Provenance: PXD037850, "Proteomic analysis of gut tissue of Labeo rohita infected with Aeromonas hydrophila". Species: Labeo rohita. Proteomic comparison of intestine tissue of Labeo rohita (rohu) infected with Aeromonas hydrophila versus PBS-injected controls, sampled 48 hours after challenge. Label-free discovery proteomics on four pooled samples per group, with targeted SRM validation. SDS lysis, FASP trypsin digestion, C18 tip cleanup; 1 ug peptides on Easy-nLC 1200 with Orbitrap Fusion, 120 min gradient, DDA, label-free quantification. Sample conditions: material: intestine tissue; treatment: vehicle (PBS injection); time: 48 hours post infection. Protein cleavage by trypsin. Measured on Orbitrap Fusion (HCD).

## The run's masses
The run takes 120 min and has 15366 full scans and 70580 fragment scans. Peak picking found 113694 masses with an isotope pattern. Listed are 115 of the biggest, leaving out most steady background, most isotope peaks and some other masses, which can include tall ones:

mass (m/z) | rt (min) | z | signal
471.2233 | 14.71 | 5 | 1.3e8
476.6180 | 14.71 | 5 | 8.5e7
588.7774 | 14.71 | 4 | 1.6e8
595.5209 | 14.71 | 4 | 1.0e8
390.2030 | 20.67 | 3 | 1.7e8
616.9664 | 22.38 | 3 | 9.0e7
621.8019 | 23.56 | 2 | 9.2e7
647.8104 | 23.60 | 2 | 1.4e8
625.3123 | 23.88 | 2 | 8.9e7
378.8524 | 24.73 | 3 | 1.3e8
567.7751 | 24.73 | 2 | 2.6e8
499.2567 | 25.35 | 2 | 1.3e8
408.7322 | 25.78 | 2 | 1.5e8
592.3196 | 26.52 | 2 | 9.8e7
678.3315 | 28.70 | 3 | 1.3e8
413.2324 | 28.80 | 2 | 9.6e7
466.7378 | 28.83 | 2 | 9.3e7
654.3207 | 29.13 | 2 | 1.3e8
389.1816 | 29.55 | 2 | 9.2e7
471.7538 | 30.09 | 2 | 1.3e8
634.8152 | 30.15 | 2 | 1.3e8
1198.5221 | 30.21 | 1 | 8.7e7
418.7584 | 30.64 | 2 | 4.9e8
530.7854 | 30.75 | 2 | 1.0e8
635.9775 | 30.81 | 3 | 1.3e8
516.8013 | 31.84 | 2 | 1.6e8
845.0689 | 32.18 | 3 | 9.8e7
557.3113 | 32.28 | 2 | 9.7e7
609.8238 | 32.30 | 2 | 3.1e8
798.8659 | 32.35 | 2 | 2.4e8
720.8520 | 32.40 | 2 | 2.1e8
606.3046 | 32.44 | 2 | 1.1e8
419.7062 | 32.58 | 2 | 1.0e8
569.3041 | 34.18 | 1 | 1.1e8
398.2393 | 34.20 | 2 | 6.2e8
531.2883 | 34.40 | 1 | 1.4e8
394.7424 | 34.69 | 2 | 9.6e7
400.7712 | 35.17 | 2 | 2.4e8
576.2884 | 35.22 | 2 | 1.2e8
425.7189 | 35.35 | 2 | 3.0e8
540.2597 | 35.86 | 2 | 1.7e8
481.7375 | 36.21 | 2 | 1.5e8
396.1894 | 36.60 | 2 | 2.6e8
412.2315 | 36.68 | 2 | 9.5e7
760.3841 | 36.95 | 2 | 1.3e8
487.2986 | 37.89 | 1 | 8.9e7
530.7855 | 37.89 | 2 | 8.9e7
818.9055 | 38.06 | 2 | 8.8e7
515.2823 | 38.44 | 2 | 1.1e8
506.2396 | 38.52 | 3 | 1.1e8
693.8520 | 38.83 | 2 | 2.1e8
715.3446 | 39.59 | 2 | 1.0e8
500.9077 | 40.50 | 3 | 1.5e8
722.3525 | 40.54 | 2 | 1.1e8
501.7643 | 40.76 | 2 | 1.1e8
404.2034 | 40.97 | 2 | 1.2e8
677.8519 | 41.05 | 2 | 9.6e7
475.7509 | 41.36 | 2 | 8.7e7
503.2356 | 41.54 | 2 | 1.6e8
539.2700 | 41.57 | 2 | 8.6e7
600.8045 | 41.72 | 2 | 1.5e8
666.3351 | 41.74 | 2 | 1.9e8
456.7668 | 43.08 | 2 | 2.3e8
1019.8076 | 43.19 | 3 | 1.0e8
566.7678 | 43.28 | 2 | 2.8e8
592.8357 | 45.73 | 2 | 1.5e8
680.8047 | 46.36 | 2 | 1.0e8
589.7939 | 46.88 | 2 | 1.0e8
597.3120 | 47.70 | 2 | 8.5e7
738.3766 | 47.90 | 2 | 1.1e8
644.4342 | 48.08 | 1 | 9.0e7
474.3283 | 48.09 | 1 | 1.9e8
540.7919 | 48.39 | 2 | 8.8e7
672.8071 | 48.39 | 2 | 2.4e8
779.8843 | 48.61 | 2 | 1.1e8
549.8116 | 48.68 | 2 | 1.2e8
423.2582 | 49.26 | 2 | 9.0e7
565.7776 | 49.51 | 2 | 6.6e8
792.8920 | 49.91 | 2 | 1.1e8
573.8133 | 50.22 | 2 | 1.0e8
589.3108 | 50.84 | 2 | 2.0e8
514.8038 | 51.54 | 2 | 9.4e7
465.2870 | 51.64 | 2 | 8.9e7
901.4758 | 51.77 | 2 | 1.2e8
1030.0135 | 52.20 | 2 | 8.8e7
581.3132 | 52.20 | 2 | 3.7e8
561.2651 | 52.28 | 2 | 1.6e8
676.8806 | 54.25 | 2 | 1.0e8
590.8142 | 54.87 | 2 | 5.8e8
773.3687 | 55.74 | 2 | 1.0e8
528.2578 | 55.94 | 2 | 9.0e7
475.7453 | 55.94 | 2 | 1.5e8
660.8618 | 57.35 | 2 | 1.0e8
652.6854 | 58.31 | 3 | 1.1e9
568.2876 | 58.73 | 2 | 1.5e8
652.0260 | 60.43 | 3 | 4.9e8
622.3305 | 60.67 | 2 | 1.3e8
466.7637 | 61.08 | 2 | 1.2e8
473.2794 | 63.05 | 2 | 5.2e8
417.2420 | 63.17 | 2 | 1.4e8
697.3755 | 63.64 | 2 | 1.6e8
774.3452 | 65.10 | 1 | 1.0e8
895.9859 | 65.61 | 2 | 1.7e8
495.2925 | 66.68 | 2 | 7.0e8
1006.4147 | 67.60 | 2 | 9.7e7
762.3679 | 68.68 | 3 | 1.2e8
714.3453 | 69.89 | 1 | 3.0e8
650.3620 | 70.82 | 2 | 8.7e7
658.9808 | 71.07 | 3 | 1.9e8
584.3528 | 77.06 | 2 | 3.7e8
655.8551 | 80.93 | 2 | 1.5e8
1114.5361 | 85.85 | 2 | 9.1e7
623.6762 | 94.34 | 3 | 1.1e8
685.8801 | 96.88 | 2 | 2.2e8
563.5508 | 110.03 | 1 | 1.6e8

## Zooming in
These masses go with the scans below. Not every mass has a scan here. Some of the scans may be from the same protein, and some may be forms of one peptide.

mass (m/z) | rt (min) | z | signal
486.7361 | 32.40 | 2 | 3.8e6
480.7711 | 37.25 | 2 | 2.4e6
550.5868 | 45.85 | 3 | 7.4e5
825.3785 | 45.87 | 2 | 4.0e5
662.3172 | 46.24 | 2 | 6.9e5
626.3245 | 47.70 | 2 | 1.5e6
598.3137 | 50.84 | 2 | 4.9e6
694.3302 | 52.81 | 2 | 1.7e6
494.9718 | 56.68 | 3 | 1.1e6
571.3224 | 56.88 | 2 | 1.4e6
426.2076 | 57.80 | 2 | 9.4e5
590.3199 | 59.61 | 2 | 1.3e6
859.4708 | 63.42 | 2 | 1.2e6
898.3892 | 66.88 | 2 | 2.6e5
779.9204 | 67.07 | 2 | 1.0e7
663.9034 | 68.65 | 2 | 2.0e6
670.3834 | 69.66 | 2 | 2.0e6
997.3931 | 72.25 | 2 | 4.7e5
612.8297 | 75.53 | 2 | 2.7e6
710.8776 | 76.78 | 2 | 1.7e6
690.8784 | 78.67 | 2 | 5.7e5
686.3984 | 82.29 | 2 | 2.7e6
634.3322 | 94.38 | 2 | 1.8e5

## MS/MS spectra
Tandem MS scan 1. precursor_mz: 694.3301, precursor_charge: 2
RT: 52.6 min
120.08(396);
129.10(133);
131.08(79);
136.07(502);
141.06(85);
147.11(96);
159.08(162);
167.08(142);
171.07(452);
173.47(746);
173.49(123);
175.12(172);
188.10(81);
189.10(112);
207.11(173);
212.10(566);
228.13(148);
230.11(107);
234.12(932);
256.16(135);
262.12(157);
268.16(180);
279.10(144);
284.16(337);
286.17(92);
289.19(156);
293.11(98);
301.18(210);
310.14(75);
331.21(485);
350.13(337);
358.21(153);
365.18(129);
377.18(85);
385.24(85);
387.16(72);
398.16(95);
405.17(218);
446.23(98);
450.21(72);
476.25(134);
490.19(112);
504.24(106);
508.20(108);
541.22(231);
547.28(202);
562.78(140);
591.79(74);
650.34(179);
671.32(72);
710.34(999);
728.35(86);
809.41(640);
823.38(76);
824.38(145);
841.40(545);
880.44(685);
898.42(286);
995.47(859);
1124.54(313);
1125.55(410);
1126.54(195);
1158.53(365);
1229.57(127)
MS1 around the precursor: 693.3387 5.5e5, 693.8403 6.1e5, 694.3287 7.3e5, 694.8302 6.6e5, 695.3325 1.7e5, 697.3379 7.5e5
Possible identities:
1. ASAYDAVYTDGVR (confidence 99%)
Labelled peaks: 131.08 a2 | 136.07 imm Y | 141.06 b2-H2O | 159.08 b2 | 175.12 y1 | 212.10 b3-H2O | 230.11 b3 | 279.10 internal-YD | 331.21 y3 | 350.13 internal-AYD | 446.23 y4 | 490.19 b5-H2O | 508.20 b5 | 547.28 y5 | 710.34 y6 | 809.41 y7 | 880.44 y8 | 995.47 y9 | 1158.53 y10 | 1229.57 y11

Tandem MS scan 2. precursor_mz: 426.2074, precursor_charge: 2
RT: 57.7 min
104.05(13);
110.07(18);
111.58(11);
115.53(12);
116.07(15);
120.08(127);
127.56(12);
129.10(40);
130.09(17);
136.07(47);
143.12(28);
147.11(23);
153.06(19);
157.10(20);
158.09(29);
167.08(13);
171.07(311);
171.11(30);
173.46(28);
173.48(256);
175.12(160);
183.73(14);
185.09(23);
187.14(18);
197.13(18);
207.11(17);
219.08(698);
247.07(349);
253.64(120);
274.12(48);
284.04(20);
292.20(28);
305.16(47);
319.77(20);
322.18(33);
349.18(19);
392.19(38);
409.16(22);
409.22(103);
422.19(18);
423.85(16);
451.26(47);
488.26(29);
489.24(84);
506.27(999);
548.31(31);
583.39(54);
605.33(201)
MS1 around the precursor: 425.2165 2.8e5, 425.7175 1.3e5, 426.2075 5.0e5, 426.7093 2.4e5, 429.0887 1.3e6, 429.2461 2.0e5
Possible identities:
1. DMVPSFR (confidence 99%)
Labelled peaks: 104.05 imm M | 120.08 imm F | 157.10 internal-PS-CO | 158.09 y1-NH3 | 167.08 internal-PS-H2O | 175.12 y1 | 185.09 internal-PS | 197.13 internal-VP | 219.08 a2 | 247.07 b2 | 253.64 y4²⁺ | 305.16 y2-NH3 | 322.18 y2 | 392.19 y3-NH3 | 409.22 y3 | 488.26 y4-H2O | 489.24 y4-NH3 | 506.27 y4 | 605.33 y5

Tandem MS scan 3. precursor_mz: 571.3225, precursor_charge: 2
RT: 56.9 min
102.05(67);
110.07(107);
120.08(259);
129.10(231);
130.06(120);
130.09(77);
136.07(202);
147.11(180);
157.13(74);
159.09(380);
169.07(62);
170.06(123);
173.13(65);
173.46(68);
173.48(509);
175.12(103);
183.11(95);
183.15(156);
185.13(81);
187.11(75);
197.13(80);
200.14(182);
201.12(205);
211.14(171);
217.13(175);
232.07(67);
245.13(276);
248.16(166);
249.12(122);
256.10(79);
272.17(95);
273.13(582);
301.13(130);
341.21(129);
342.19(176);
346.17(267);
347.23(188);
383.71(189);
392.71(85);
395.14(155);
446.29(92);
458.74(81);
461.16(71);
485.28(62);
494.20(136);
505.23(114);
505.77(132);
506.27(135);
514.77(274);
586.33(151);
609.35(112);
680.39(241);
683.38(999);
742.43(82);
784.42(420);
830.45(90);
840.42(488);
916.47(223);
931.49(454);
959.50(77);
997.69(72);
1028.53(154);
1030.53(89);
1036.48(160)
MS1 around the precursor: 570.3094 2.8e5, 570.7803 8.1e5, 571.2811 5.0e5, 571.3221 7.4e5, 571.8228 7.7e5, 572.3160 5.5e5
Possible identities:
1. IPFTPTGGVPR (confidence 99%)
Labelled peaks: 120.08 imm F | 175.12 y1 | 183.15 a2 | 211.14 b2 | 272.17 y2 | 342.19 y7²⁺ | 346.17 internal-PFT | 383.71 y8-H2O²⁺ | 392.71 y8²⁺ | 485.28 y5 | 505.77 y10-H2O²⁺ | 506.27 y10-NH3²⁺ | 514.77 y10²⁺ | 683.38 y7 | 784.42 y8 | 931.49 y9 | 1028.53 y10
Probably mixed in: NWC(cam)AYVVTK (2+, m/z 570.78): 147.11 y1 | 248.16 y2 | 301.13 b2 | 347.23 y3 | 446.29 y4 | 461.16 b3 | 609.35 y5 | 680.39 y6 | 840.42 y7

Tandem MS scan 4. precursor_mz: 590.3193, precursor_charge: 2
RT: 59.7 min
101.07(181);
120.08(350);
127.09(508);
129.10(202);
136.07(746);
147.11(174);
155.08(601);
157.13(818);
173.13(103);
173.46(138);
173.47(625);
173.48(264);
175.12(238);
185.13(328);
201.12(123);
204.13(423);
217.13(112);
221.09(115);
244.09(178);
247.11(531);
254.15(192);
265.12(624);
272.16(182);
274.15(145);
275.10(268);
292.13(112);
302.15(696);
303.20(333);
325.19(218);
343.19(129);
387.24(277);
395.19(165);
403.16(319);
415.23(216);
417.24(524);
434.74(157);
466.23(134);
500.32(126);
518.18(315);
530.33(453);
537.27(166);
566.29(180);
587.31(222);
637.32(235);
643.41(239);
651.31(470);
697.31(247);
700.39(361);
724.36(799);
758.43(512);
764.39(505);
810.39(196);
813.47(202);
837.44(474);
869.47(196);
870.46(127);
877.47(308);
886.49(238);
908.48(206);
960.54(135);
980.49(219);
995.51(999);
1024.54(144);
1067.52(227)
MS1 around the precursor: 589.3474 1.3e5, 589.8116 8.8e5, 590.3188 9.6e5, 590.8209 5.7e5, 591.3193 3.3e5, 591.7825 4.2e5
Possible identities:
1. AISALSAVYER (confidence 90%)
Labelled peaks: 136.07 imm Y | 157.13 a2 | 175.12 y1 | 185.13 b2 | 254.15 b3-H2O | 272.16 b3 | 325.19 b4-H2O | 343.19 b4 | 566.29 y4 | 637.32 y5 | 724.36 y6 | 837.44 y7 | 908.48 y8 | 995.51 y9
Probably mixed in: ISGLIYEETR (2+, m/z 590.81): 201.12 b2 | 697.31 y5 | 810.39 y6 | 980.49 y8 | 1067.52 y9

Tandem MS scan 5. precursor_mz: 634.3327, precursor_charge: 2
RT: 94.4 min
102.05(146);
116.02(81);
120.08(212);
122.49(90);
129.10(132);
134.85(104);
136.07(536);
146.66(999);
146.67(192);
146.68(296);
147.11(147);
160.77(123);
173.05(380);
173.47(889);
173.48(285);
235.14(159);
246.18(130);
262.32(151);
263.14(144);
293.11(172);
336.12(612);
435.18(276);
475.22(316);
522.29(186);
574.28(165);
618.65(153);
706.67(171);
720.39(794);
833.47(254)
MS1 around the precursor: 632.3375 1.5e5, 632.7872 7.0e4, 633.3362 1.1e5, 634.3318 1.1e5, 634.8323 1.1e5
Possible identities:
1. (carb)-EYVLPTFEVK (confidence 90%)
Labelled peaks: 102.05 imm E | 120.08 imm F | 129.10 y1-H2O | 136.07 imm Y | 147.11 y1 | 173.05 b1 | 246.18 y2 | 336.12 b2 | 435.18 b3 | 475.22 internal-PTFE | 522.29 y4 | 720.39 y6 | 833.47 y7

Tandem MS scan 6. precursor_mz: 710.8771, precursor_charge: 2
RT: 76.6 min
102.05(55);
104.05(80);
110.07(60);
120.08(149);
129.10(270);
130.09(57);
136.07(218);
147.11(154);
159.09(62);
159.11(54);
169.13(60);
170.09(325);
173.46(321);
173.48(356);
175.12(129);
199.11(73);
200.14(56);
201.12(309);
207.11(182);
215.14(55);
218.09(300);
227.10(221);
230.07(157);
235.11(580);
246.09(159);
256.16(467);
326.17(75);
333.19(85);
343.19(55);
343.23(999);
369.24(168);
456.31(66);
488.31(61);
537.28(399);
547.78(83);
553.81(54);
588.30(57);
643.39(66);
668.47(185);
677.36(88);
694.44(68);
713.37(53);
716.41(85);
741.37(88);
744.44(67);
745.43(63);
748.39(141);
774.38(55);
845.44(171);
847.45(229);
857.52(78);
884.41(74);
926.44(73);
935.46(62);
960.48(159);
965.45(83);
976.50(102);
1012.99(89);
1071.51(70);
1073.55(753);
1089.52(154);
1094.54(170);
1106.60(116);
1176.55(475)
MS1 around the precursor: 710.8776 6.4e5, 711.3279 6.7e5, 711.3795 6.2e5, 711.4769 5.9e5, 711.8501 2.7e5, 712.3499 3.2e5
Possible identities:
1. YAIPEVASSGIWK (confidence 99%)
Labelled peaks: 102.05 imm E | 129.10 y1-H2O | 130.09 y1-NH3 | 136.07 imm Y | 147.11 y1 | 159.09 imm W | 207.11 a2 | 235.11 b2 | 326.17 internal-PEV | 333.19 y2 | 537.28 y10²⁺ | 677.36 y6 | 748.39 y7 | 847.45 y8 | 976.50 y9 | 1073.55 y10
Probably mixed in: NMSEDELDDILK (2+, m/z 711.33): 246.09 b2 | 488.31 y4 | 716.41 y6 | 960.48 y8 | 1089.52 y9 | 1176.55 y10

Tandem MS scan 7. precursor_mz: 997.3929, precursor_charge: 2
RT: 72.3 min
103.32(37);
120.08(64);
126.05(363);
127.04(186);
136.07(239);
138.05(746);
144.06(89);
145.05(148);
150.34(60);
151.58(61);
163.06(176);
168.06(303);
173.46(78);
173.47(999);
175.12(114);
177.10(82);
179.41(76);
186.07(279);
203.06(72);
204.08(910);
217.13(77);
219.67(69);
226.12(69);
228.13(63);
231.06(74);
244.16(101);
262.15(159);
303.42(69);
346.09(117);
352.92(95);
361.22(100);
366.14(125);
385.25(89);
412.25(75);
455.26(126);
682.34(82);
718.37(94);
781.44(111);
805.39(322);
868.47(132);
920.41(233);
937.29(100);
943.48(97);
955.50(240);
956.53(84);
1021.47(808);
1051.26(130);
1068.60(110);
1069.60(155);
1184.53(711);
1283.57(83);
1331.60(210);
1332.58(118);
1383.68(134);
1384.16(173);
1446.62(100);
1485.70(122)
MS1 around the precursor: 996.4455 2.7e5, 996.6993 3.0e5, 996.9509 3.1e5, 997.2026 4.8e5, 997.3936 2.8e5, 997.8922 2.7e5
Possible identities:
1. SDDDDDFYTDSEDIVSR (confidence 99%)
Labelled peaks: 120.08 imm F | 136.07 imm Y | 175.12 y1 | 203.06 b2 | 262.15 y2 | 346.09 internal-DDD | 361.22 y3 | 718.37 y6 | 805.39 y7 | 920.41 y8 | 1021.47 y9 | 1184.53 y10 | 1331.60 y11 | 1446.62 y12

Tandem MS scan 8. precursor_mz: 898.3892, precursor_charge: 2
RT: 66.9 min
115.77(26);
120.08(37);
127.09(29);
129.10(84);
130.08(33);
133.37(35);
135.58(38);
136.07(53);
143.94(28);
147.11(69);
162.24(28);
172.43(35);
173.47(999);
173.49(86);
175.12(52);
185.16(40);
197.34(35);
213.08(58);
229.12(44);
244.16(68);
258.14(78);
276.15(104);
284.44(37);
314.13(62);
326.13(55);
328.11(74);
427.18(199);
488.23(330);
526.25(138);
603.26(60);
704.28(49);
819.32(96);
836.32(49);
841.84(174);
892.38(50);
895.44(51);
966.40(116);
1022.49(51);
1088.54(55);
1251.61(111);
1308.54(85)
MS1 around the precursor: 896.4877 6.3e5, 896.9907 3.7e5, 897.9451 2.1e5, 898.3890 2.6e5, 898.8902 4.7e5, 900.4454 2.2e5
Possible identities:
1. IPDDQNFFSEDPDEK (confidence 99%)
Labelled peaks: 120.08 imm F | 129.10 y1-H2O | 130.08 y1-NH3 | 147.11 y1 | 258.14 y2-H2O | 276.15 y2 | 328.11 internal-PDD | 488.23 y4 | 603.26 y5 | 819.32 y7 | 841.84 y14²⁺ | 966.40 y8 | 1308.54 b11

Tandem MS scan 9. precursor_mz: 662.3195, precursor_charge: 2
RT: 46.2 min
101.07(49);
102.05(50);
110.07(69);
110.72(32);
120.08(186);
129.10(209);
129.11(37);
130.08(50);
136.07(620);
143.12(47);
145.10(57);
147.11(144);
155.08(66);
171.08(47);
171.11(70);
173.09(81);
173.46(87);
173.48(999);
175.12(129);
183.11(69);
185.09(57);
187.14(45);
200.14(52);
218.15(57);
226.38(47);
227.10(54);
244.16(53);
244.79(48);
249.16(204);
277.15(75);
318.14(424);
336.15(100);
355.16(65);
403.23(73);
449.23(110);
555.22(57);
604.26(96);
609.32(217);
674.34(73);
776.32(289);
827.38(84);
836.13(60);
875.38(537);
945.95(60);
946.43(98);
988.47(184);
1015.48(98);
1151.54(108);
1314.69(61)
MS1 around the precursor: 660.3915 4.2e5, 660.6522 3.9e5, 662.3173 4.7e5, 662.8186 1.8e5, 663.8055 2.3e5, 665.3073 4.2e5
Possible identities:
1. ATYIVDGPEC(cam)AK (confidence 99%)
Labelled peaks: 102.05 imm E | 129.10 y1-H2O | 130.08 y1-NH3 | 136.07 imm Y | 145.10 a2 | 147.11 y1 | 155.08 b2-H2O | 173.09 b2 | 200.14 y2-H2O | 218.15 y2 | 227.10 internal-PE | 249.16 internal-YI-CO | 277.15 internal-YI | 318.14 b3-H2O | 336.15 b3 | 449.23 b4 | 604.26 y5 | 776.32 y7 | 875.38 y8 | 946.43 b9 | 988.47 y9

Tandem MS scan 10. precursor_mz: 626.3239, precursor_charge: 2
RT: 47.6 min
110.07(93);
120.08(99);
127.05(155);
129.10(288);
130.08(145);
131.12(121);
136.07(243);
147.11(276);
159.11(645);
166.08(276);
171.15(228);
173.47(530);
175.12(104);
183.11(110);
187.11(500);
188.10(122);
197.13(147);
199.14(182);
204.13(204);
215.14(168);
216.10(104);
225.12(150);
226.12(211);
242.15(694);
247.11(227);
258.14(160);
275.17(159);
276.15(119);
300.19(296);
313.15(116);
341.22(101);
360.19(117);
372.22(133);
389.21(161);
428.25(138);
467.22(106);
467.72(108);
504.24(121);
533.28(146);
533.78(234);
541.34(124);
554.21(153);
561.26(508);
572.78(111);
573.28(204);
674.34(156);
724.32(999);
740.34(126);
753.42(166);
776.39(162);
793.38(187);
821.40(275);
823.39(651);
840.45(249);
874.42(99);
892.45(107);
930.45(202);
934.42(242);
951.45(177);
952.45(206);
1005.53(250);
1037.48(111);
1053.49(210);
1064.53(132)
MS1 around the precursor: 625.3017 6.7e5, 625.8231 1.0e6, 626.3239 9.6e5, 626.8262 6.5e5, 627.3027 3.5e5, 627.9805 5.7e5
Possible identities:
1. VVTMFSNTPQK (confidence 99%)
Labelled peaks: 120.08 imm F | 129.10 y1-H2O | 130.08 y1-NH3 | 147.11 y1 | 171.15 a2 | 199.14 b2 | 258.14 y2-NH3 | 275.17 y2 | 300.19 b3 | 372.22 y3 | 467.72 y8-H2O²⁺ | 674.34 y6 | 821.40 y7 | 952.45 y8 | 1053.49 y9

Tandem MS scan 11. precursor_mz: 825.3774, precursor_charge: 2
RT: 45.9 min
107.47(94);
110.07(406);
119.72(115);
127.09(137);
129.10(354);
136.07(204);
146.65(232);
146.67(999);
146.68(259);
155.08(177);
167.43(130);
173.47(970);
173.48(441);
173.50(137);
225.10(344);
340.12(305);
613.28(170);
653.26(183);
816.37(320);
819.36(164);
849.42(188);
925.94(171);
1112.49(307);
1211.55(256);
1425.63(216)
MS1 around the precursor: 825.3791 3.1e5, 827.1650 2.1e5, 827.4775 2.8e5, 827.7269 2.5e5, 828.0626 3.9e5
Possible identities:
1. HSDVVLSC(cam)VNC(cam)TMK (confidence 90%)
Labelled peaks: 110.07 imm H | 129.10 y1-H2O | 225.10 b2 | 340.12 b3 | 653.26 y5 | 816.37 parent-H2O²⁺ | 1112.49 y9 | 1211.55 y10 | 1425.63 y12

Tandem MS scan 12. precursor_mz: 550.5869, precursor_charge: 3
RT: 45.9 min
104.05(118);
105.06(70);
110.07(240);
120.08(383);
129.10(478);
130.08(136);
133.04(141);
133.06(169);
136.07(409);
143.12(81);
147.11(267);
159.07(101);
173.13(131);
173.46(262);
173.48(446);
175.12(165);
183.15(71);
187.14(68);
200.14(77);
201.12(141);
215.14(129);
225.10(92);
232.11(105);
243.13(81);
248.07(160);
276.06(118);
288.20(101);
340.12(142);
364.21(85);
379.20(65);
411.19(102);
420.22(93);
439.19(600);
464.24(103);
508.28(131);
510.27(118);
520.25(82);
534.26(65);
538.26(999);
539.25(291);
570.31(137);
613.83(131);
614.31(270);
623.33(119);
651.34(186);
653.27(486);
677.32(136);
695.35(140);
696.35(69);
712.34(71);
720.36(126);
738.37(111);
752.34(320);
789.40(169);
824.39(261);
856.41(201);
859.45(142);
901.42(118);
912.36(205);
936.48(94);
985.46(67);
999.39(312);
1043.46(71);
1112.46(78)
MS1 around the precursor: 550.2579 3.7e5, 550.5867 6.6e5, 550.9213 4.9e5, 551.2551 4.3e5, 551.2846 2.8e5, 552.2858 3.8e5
Same neutral mass as scan 11, in a different charge state and at about the same time. Shared peaks include that scan's b2, b3 and y5.
Possible identities:
1. HSDVVLSC(cam)VNC(cam)TMK (confidence 99%)
Labelled peaks: 104.05 imm M | 110.07 imm H | 129.10 y1-H2O | 130.08 y1-NH3 | 133.04 imm C(cam) | 147.11 y1 | 225.10 b2 | 340.12 b3 | 379.20 y3 | 411.19 a4 | 439.19 b4 | 520.25 b5-H2O | 538.26 b5 | 651.34 b6 | 653.27 y5 | 720.36 b7-H2O | 738.37 b7 | 752.34 y6 | 912.36 y7 | 999.39 y8

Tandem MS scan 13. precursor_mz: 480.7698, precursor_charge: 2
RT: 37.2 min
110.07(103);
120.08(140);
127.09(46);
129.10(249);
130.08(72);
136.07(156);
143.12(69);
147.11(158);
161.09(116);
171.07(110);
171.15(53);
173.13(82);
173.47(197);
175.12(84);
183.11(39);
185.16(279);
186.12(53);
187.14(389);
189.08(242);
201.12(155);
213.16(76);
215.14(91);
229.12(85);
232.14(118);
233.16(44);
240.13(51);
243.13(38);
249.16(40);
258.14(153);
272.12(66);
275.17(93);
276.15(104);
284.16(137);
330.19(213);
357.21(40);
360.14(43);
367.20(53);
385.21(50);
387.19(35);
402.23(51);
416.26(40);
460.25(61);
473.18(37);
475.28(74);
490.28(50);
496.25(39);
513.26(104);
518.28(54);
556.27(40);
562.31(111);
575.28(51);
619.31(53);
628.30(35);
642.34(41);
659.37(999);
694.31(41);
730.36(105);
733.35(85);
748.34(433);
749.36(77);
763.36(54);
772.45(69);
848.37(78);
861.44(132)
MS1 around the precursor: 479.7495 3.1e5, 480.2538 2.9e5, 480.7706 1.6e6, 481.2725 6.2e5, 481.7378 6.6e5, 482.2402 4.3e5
Possible identities:
1. TSIPSSLQK (confidence 99%)
Labelled peaks: 129.10 y1-H2O | 130.08 y1-NH3 | 147.11 y1 | 161.09 a2 | 171.07 b2-H2O | 189.08 b2 | 258.14 y2-NH3 | 272.12 internal-PSS | 275.17 y2 | 284.16 b3-H2O | 330.19 y6²⁺ | 385.21 internal-SIPS | 475.28 y4 | 513.26 internal-PSSLQ | 562.31 y5 | 642.34 y6-NH3 | 659.37 y6 | 772.45 y7

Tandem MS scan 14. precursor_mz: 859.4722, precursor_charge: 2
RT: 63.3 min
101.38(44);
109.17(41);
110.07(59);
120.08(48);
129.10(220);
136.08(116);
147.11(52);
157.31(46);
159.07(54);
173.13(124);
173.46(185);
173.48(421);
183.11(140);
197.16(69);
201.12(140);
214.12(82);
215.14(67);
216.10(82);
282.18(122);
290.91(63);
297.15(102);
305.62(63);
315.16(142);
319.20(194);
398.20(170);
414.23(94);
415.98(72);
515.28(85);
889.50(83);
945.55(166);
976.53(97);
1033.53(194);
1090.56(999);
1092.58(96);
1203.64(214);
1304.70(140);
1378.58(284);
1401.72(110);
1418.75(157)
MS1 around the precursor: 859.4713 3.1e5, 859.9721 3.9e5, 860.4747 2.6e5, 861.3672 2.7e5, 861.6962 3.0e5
Possible identities:
1. VTVNTLGGSNTLEITAK (confidence 99%)
Labelled peaks: 129.10 y1-H2O | 147.11 y1 | 173.13 a2 | 183.11 b2-H2O | 201.12 b2 | 214.12 internal-VN | 215.14 internal-TL | 216.10 internal-NT | 282.18 b3-H2O | 297.15 internal-TVN-H2O | 315.16 internal-TVN | 319.20 y3 | 414.23 b4 | 515.28 b5 | 889.50 y8 | 976.53 y9 | 1033.53 y10 | 1090.56 y11 | 1203.64 y12 | 1304.70 y13 | 1401.72 y14-NH3 | 1418.75 y14

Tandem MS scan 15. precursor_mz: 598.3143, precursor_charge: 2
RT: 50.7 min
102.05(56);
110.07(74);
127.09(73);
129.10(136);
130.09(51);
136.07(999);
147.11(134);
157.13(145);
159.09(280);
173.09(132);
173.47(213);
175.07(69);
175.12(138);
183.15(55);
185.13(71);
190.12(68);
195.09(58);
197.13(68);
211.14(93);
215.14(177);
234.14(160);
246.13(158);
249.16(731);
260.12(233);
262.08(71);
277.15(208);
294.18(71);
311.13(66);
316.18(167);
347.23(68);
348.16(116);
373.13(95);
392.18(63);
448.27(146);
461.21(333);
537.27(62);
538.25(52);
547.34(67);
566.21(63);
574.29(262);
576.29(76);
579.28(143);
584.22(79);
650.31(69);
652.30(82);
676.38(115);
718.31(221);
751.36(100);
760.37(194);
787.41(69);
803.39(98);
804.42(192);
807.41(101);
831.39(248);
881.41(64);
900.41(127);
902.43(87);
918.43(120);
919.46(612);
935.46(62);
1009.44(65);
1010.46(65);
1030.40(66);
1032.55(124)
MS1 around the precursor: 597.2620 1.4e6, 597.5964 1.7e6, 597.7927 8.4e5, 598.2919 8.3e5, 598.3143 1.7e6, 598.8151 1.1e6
Possible identities:
1. YLDQEVTLSK (confidence 99%)
Labelled peaks: 102.05 imm E | 129.10 y1-H2O | 130.09 y1-NH3 | 136.07 imm Y | 147.11 y1 | 197.13 internal-TL-H2O | 215.14 internal-TL | 234.14 y2 | 249.16 a2 | 277.15 b2 | 347.23 y3 | 373.13 internal-DQE | 392.18 b3 | 448.27 y4 | 547.34 y5 | 676.38 y6 | 787.41 y7-NH3 | 831.39 b7-H2O | 902.43 y8-NH3 | 919.46 y8 | 1032.55 y9
Probably mixed in: GHC(cam)QTPGEYWLGNDR (3+, m/z 597.26): 175.12 y1 | 195.09 b2 | 461.21 y4 | 574.29 y5 | 584.22 b5 | 760.37 y6

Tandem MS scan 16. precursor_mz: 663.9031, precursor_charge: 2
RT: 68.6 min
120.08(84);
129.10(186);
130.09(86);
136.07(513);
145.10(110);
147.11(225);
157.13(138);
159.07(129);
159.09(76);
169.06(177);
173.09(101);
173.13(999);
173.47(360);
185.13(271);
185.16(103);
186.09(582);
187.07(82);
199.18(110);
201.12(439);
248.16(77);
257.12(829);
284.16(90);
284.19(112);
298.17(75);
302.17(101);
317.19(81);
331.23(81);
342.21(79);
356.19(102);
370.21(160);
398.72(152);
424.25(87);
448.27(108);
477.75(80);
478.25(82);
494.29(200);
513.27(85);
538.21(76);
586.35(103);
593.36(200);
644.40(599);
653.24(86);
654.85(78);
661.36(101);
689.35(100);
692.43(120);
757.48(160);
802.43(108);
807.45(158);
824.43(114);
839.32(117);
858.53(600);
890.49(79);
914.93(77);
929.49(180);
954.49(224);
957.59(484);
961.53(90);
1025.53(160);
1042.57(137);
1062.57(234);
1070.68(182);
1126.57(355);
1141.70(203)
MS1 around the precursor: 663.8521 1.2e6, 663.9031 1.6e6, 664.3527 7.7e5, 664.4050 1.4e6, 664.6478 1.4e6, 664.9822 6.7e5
Possible identities:
1. GQALVTLPVTVTK (confidence 99%)
Labelled peaks: 129.10 y1-H2O | 130.09 y1-NH3 | 147.11 y1 | 169.06 b2-NH3 | 186.09 b2 | 248.16 y2 | 257.12 b3 | 284.19 internal-ALV | 298.17 internal-PVT | 342.21 a4 | 370.21 b4 | 448.27 y4 | 644.40 y6 | 757.48 y7 | 858.53 y8 | 957.59 y9 | 1070.68 y10 | 1141.70 y11
Probably mixed in: TVTAM(ox)DVVYALK (2+, m/z 663.85): 201.12 b2 | 302.17 b3 | 331.23 y3 | 494.29 y4 | 593.36 y5 | 692.43 y6 | 807.45 y7 | 954.49 y8 | 1025.53 y9 | 1126.57 y10

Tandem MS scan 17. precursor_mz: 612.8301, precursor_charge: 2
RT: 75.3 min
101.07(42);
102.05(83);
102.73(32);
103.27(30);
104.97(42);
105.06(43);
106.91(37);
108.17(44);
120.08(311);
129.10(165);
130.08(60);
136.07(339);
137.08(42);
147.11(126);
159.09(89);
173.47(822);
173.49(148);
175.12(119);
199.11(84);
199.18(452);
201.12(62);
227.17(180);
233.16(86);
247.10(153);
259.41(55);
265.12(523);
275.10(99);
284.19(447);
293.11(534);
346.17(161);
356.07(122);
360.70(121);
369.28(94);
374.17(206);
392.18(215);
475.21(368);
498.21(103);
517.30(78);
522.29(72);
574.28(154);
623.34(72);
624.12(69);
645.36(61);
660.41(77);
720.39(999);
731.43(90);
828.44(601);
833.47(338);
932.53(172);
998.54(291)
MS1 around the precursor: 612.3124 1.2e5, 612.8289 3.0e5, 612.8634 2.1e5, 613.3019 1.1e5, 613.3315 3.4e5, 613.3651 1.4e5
Against scan 5, this peptide measures about 43.01 Da lighter. Recurring here: scan 5's y1, y4, y6 and y7. Shifted by that mass: that scan's b2 to 293.11, b3 to 392.18.
Possible identities:
1. EYVLPTFEVK (confidence 99%)
Labelled peaks: 102.05 a1 | 120.08 imm F | 129.10 y1-H2O | 130.08 y1-NH3 | 136.07 imm Y | 147.11 y1 | 199.11 internal-PT | 265.12 a2 | 275.10 b2-H2O | 293.11 b2 | 346.17 internal-PTF | 360.70 y6²⁺ | 374.17 b3-H2O | 392.18 b3 | 475.21 internal-PTFE | 522.29 y4 | 574.28 internal-PTFEV | 623.34 y5 | 720.39 y6 | 833.47 y7 | 932.53 y8

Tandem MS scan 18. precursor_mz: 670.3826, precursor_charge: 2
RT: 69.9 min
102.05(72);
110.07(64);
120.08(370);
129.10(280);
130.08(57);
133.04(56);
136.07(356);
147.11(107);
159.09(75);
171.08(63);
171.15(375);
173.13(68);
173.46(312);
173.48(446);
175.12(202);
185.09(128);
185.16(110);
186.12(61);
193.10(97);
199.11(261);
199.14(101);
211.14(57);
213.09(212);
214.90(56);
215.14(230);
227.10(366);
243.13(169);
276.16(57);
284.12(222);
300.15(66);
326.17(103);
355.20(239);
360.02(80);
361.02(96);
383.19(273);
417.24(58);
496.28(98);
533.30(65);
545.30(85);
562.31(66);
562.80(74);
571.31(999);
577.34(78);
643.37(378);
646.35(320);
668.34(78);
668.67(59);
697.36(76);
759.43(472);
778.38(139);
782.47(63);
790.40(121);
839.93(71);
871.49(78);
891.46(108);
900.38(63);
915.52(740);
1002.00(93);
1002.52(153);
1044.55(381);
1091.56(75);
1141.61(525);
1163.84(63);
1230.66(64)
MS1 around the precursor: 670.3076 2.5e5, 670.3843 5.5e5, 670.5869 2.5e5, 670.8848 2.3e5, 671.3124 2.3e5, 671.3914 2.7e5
Possible identities:
1. VVPEGVLTQLER (confidence 99%)
Labelled peaks: 102.05 imm E | 171.15 a2 | 175.12 y1 | 199.14 b2 | 284.12 internal-PEG | 326.17 internal-VPE | 383.19 internal-VPEG | 417.24 y3 | 496.28 internal-PEGVL | 545.30 y4 | 562.31 y10-H2O²⁺ | 562.80 y10-NH3²⁺ | 571.31 y10²⁺ | 646.35 y5 | 759.43 y6 | 915.52 y8 | 1044.55 y9 | 1141.61 y10

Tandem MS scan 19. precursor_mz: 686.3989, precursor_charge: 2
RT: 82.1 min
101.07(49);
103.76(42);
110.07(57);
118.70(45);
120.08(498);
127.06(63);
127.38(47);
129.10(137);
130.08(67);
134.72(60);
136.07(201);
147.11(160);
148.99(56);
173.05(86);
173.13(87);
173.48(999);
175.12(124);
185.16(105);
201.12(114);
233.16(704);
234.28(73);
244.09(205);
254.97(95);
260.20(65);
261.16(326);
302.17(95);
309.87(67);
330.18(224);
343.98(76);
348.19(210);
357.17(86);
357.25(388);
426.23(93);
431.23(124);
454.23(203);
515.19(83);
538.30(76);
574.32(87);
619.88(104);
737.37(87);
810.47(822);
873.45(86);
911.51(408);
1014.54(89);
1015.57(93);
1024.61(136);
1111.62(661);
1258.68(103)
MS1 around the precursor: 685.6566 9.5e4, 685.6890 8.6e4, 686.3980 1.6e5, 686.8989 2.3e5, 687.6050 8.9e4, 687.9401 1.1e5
Possible identities:
1. IFSLTPNLEPLK (confidence 99%)
Labelled peaks: 120.08 imm F | 129.10 y1-H2O | 130.08 y1-NH3 | 147.11 y1 | 173.13 internal-SL-CO | 201.12 internal-SL | 233.16 a2 | 260.20 y2 | 261.16 b2 | 302.17 internal-SLT | 330.18 b3-H2O | 348.19 b3 | 357.17 internal-NLE | 357.25 y3 | 454.23 internal-PNLE | 810.47 y7 | 911.51 y8 | 1111.62 y10 | 1258.68 y11

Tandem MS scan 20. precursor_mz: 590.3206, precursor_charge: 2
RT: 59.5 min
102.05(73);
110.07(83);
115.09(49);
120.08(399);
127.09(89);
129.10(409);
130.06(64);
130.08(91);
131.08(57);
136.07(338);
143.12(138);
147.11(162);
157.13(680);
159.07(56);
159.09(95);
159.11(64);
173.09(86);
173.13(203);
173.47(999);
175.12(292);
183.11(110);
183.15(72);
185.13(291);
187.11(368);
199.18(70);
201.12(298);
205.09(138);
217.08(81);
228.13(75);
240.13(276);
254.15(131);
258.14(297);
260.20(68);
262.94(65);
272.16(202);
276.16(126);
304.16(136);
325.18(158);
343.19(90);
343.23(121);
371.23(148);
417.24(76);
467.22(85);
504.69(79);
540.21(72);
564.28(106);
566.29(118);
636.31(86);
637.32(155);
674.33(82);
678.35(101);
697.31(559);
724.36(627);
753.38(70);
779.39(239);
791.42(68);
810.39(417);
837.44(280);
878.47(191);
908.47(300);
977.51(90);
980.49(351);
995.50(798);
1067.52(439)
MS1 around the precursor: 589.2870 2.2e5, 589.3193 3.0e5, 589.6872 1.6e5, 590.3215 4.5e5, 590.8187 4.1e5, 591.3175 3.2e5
Same precursor as scan 4 and at about the same time. Shared peaks include that scan's b4, y1, y4, y5, y6, y7, y8 and y9.
Possible identities:
1. AISALSAVYER (confidence 99%)
Labelled peaks: 102.05 imm E | 136.07 imm Y | 157.13 a2 | 175.12 y1 | 185.13 b2 | 254.15 b3-H2O | 272.16 b3 | 304.16 y2 | 325.18 b4-H2O | 343.19 b4 | 467.22 y3 | 566.29 y4 | 637.32 y5 | 724.36 y6 | 837.44 y7 | 908.47 y8 | 995.50 y9
Probably mixed in: ISGLIYEETR (2+, m/z 590.81): 201.12 b2 | 258.14 b3 | 276.16 y2 | 371.23 b4 | 697.31 y5 | 810.39 y6 | 980.49 y8 | 1067.52 y9

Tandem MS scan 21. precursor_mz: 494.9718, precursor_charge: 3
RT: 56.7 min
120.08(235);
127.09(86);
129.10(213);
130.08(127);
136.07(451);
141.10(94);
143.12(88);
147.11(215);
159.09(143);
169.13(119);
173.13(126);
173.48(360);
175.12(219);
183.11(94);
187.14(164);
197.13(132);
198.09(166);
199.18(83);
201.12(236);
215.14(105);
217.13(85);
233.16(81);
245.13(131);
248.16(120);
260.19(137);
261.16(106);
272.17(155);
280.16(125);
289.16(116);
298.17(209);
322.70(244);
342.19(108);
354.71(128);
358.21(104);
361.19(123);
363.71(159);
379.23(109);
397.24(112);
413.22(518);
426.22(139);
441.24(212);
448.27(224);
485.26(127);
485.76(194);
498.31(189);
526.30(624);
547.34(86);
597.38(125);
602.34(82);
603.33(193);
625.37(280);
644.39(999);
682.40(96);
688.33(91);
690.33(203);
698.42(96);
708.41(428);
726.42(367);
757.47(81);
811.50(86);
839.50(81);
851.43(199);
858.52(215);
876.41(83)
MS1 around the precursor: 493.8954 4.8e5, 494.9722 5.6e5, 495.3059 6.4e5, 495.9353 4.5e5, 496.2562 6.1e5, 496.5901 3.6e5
Against scan 16, the neutral mass is about 156.10 Da heavier. Shared peaks include scan 16's y1, y2, y4, y6, y7 and y8. Moved by the same mass: scan 16's b2 to 342.19 (b3 here), b3 to 413.22 (b4 here), b4 to 526.30 (b5 here).
Possible identities:
1. RGQALVTLPVTVTK (confidence 99%)
Labelled peaks: 129.10 y1-H2O | 130.08 y1-NH3 | 147.11 y1 | 169.13 internal-PV-CO | 173.13 internal-VT-CO | 183.11 internal-VT-H2O | 187.14 internal-TL-CO | 197.13 internal-PV | 201.12 internal-VT | 215.14 internal-TL | 248.16 y2 | 280.16 internal-PVT-H2O | 298.17 internal-PVT | 322.70 y6²⁺ | 342.19 b3 | 354.71 b7-H2O²⁺ | 363.71 b7²⁺ | 397.24 internal-PVTV | 413.22 b4 | 448.27 y4 | 498.31 a5 | 526.30 b5 | 547.34 y5 | 597.38 a6 | 625.37 b6 | 644.39 y6 | 698.42 a7 | 708.41 b7-H2O | 726.42 b7 | 757.47 y7 | 811.50 a8 | 839.50 b8 | 858.52 y8

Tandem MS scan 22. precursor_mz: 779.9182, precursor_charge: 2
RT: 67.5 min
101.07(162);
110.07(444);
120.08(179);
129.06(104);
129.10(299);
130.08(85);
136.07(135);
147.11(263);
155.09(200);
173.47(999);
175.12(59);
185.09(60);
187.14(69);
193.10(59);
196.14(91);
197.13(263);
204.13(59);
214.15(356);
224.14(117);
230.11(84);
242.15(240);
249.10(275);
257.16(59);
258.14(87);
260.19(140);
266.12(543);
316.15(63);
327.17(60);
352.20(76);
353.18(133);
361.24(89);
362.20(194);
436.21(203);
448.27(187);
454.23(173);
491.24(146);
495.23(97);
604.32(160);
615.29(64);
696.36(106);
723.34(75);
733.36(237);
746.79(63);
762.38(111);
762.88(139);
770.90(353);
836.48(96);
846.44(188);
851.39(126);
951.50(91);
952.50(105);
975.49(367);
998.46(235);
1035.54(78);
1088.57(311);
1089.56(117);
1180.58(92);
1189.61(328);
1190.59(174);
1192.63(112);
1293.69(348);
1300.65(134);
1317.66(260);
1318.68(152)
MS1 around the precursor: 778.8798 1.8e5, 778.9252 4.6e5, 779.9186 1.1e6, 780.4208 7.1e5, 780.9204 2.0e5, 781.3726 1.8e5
Possible identities:
1. HQTQIDQFISTLK (confidence 99%)
Labelled peaks: 101.07 imm Q | 110.07 imm H | 120.08 imm F | 129.10 y1-H2O | 130.08 y1-NH3 | 147.11 y1 | 249.10 b2-NH3 | 260.19 y2 | 266.12 b2 | 361.24 y3 | 448.27 y4 | 495.23 b4 | 723.34 b6 | 770.90 parent-H2O²⁺ | 836.48 y7 | 851.39 b7 | 951.50 y8 | 952.50 y8 M+1 | 998.46 b8 | 1180.58 b10-H2O | 1192.63 y10 | 1293.69 y11
Probably mixed in: QIQTLEIELESQK (2+, m/z 779.92): 242.15 b2 | 362.20 y3 | 491.24 y4 | 604.32 y5 | 733.36 y6 | 846.44 y7 | 975.49 y8 | 1088.57 y9 | 1189.61 y10

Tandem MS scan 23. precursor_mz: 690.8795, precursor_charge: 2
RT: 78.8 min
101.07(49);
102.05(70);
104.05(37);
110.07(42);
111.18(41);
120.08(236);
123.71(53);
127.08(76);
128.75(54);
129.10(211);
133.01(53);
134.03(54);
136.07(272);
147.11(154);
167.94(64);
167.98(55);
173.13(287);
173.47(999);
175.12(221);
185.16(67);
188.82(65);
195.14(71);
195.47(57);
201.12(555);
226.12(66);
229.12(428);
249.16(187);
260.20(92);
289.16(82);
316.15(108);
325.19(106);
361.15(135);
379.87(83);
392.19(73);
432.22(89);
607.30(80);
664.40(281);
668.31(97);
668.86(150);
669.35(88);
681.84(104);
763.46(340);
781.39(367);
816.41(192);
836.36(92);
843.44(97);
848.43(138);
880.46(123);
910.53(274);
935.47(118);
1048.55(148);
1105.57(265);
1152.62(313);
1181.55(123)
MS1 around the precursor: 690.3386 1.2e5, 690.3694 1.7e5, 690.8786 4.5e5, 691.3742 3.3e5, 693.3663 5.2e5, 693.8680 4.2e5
Possible identities:
1. VEGNAFVTFGVIK (confidence 99%)
Labelled peaks: 102.05 imm E | 120.08 imm F | 129.10 y1-H2O | 147.11 y1 | 201.12 a2 | 229.12 b2 | 260.20 y2 | 432.22 internal-NAFV | 664.40 y6 | 763.46 y7 | 910.53 y8 | 1152.62 y11

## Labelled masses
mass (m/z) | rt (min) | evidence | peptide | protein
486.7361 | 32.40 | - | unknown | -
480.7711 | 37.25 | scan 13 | TSIPSSLQK | Complement C3-like protein (A0A498N260)
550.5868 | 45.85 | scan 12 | HSDVVLSC(cam)VNC(cam)TMK | Reticulon (A0A498L7M8)
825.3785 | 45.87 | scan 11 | HSDVVLSC(cam)VNC(cam)TMK | Reticulon (A0A498L7M8)
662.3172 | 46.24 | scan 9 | ATYIVDGPEC(cam)AK | Complement C3-like protein (A0A498N260)
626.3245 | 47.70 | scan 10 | VVTMFSNTPQK | Complement C3-like protein (A0A498N260)
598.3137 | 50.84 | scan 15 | YLDQEVTLSK | Reticulon (A0A498L7M8)
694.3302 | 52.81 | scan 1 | ASAYDAVYTDGVR | Complement C3-like protein (A0A498N260)
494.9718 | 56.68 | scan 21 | RGQALVTLPVTVTK | Complement C3-like protein (A0A498N260)
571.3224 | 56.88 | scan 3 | IPFTPTGGVPR | UDP-glucose 6-dehydrogenase (A0A498N1B2)
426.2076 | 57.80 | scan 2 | DMVPSFR | Complement C3-like protein (A0A498N260)
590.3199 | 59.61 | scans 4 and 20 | AISALSAVYER | UDP-glucose 6-dehydrogenase (A0A498N1B2)
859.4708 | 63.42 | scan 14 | VTVNTLGGSNTLEITAK | Complement C3-like protein (A0A498N260)
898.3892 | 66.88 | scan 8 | IPDDQNFFSEDPDEK | Complement C3-like protein (A0A498N260)
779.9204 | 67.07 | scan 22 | HQTQIDQFISTLK | Reticulon (A0A498L7M8)
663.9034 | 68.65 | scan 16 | GQALVTLPVTVTK | Complement C3-like protein (A0A498N260)
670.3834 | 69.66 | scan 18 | VVPEGVLTQLER | Complement C3-like protein (A0A498N260)
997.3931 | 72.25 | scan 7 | SDDDDDFYTDSEDIVSR | Complement C3-like protein (A0A498N260)
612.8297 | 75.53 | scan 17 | EYVLPTFEVK | Complement C3-like protein (A0A498N260)
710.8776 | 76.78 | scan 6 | YAIPEVASSGIWK | Complement C3-like protein (A0A498N260)
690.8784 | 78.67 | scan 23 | VEGNAFVTFGVIK | Complement C3-like protein (A0A498N260)
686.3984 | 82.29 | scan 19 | IFSLTPNLEPLK | Complement C3-like protein (A0A498N260)
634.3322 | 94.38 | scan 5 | (carb)-EYVLPTFEVK | Complement C3-like protein (A0A498N260)

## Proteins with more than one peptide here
- Scans 1, 2, 5, 6, 7, 8, 9, 10, 13, 14, 16, 17, 18, 19, 21 and 23: 15 peptides of Complement C3-like protein (ROHU_021249, A0A498N260). These scans cover residues 90-104, 150-161, 194-217, 227-236, 265-277, 283-291, 407-423, 486-506, 641-652, 679-695, 842-854 and 859-870 of its 1566 residues.
- Scans 3, 4 and 20: 2 peptides of UDP-glucose 6-dehydrogenase (ROHU_021477, A0A498N1B2). These scans cover residues 289-299 and 570-580 of its 591 residues.
- Scans 11, 12, 15 and 22: 3 peptides of Reticulon (ROHU_013432, A0A498L7M8). These scans cover residues 530-539, 545-558 and 612-624 of its 646 residues.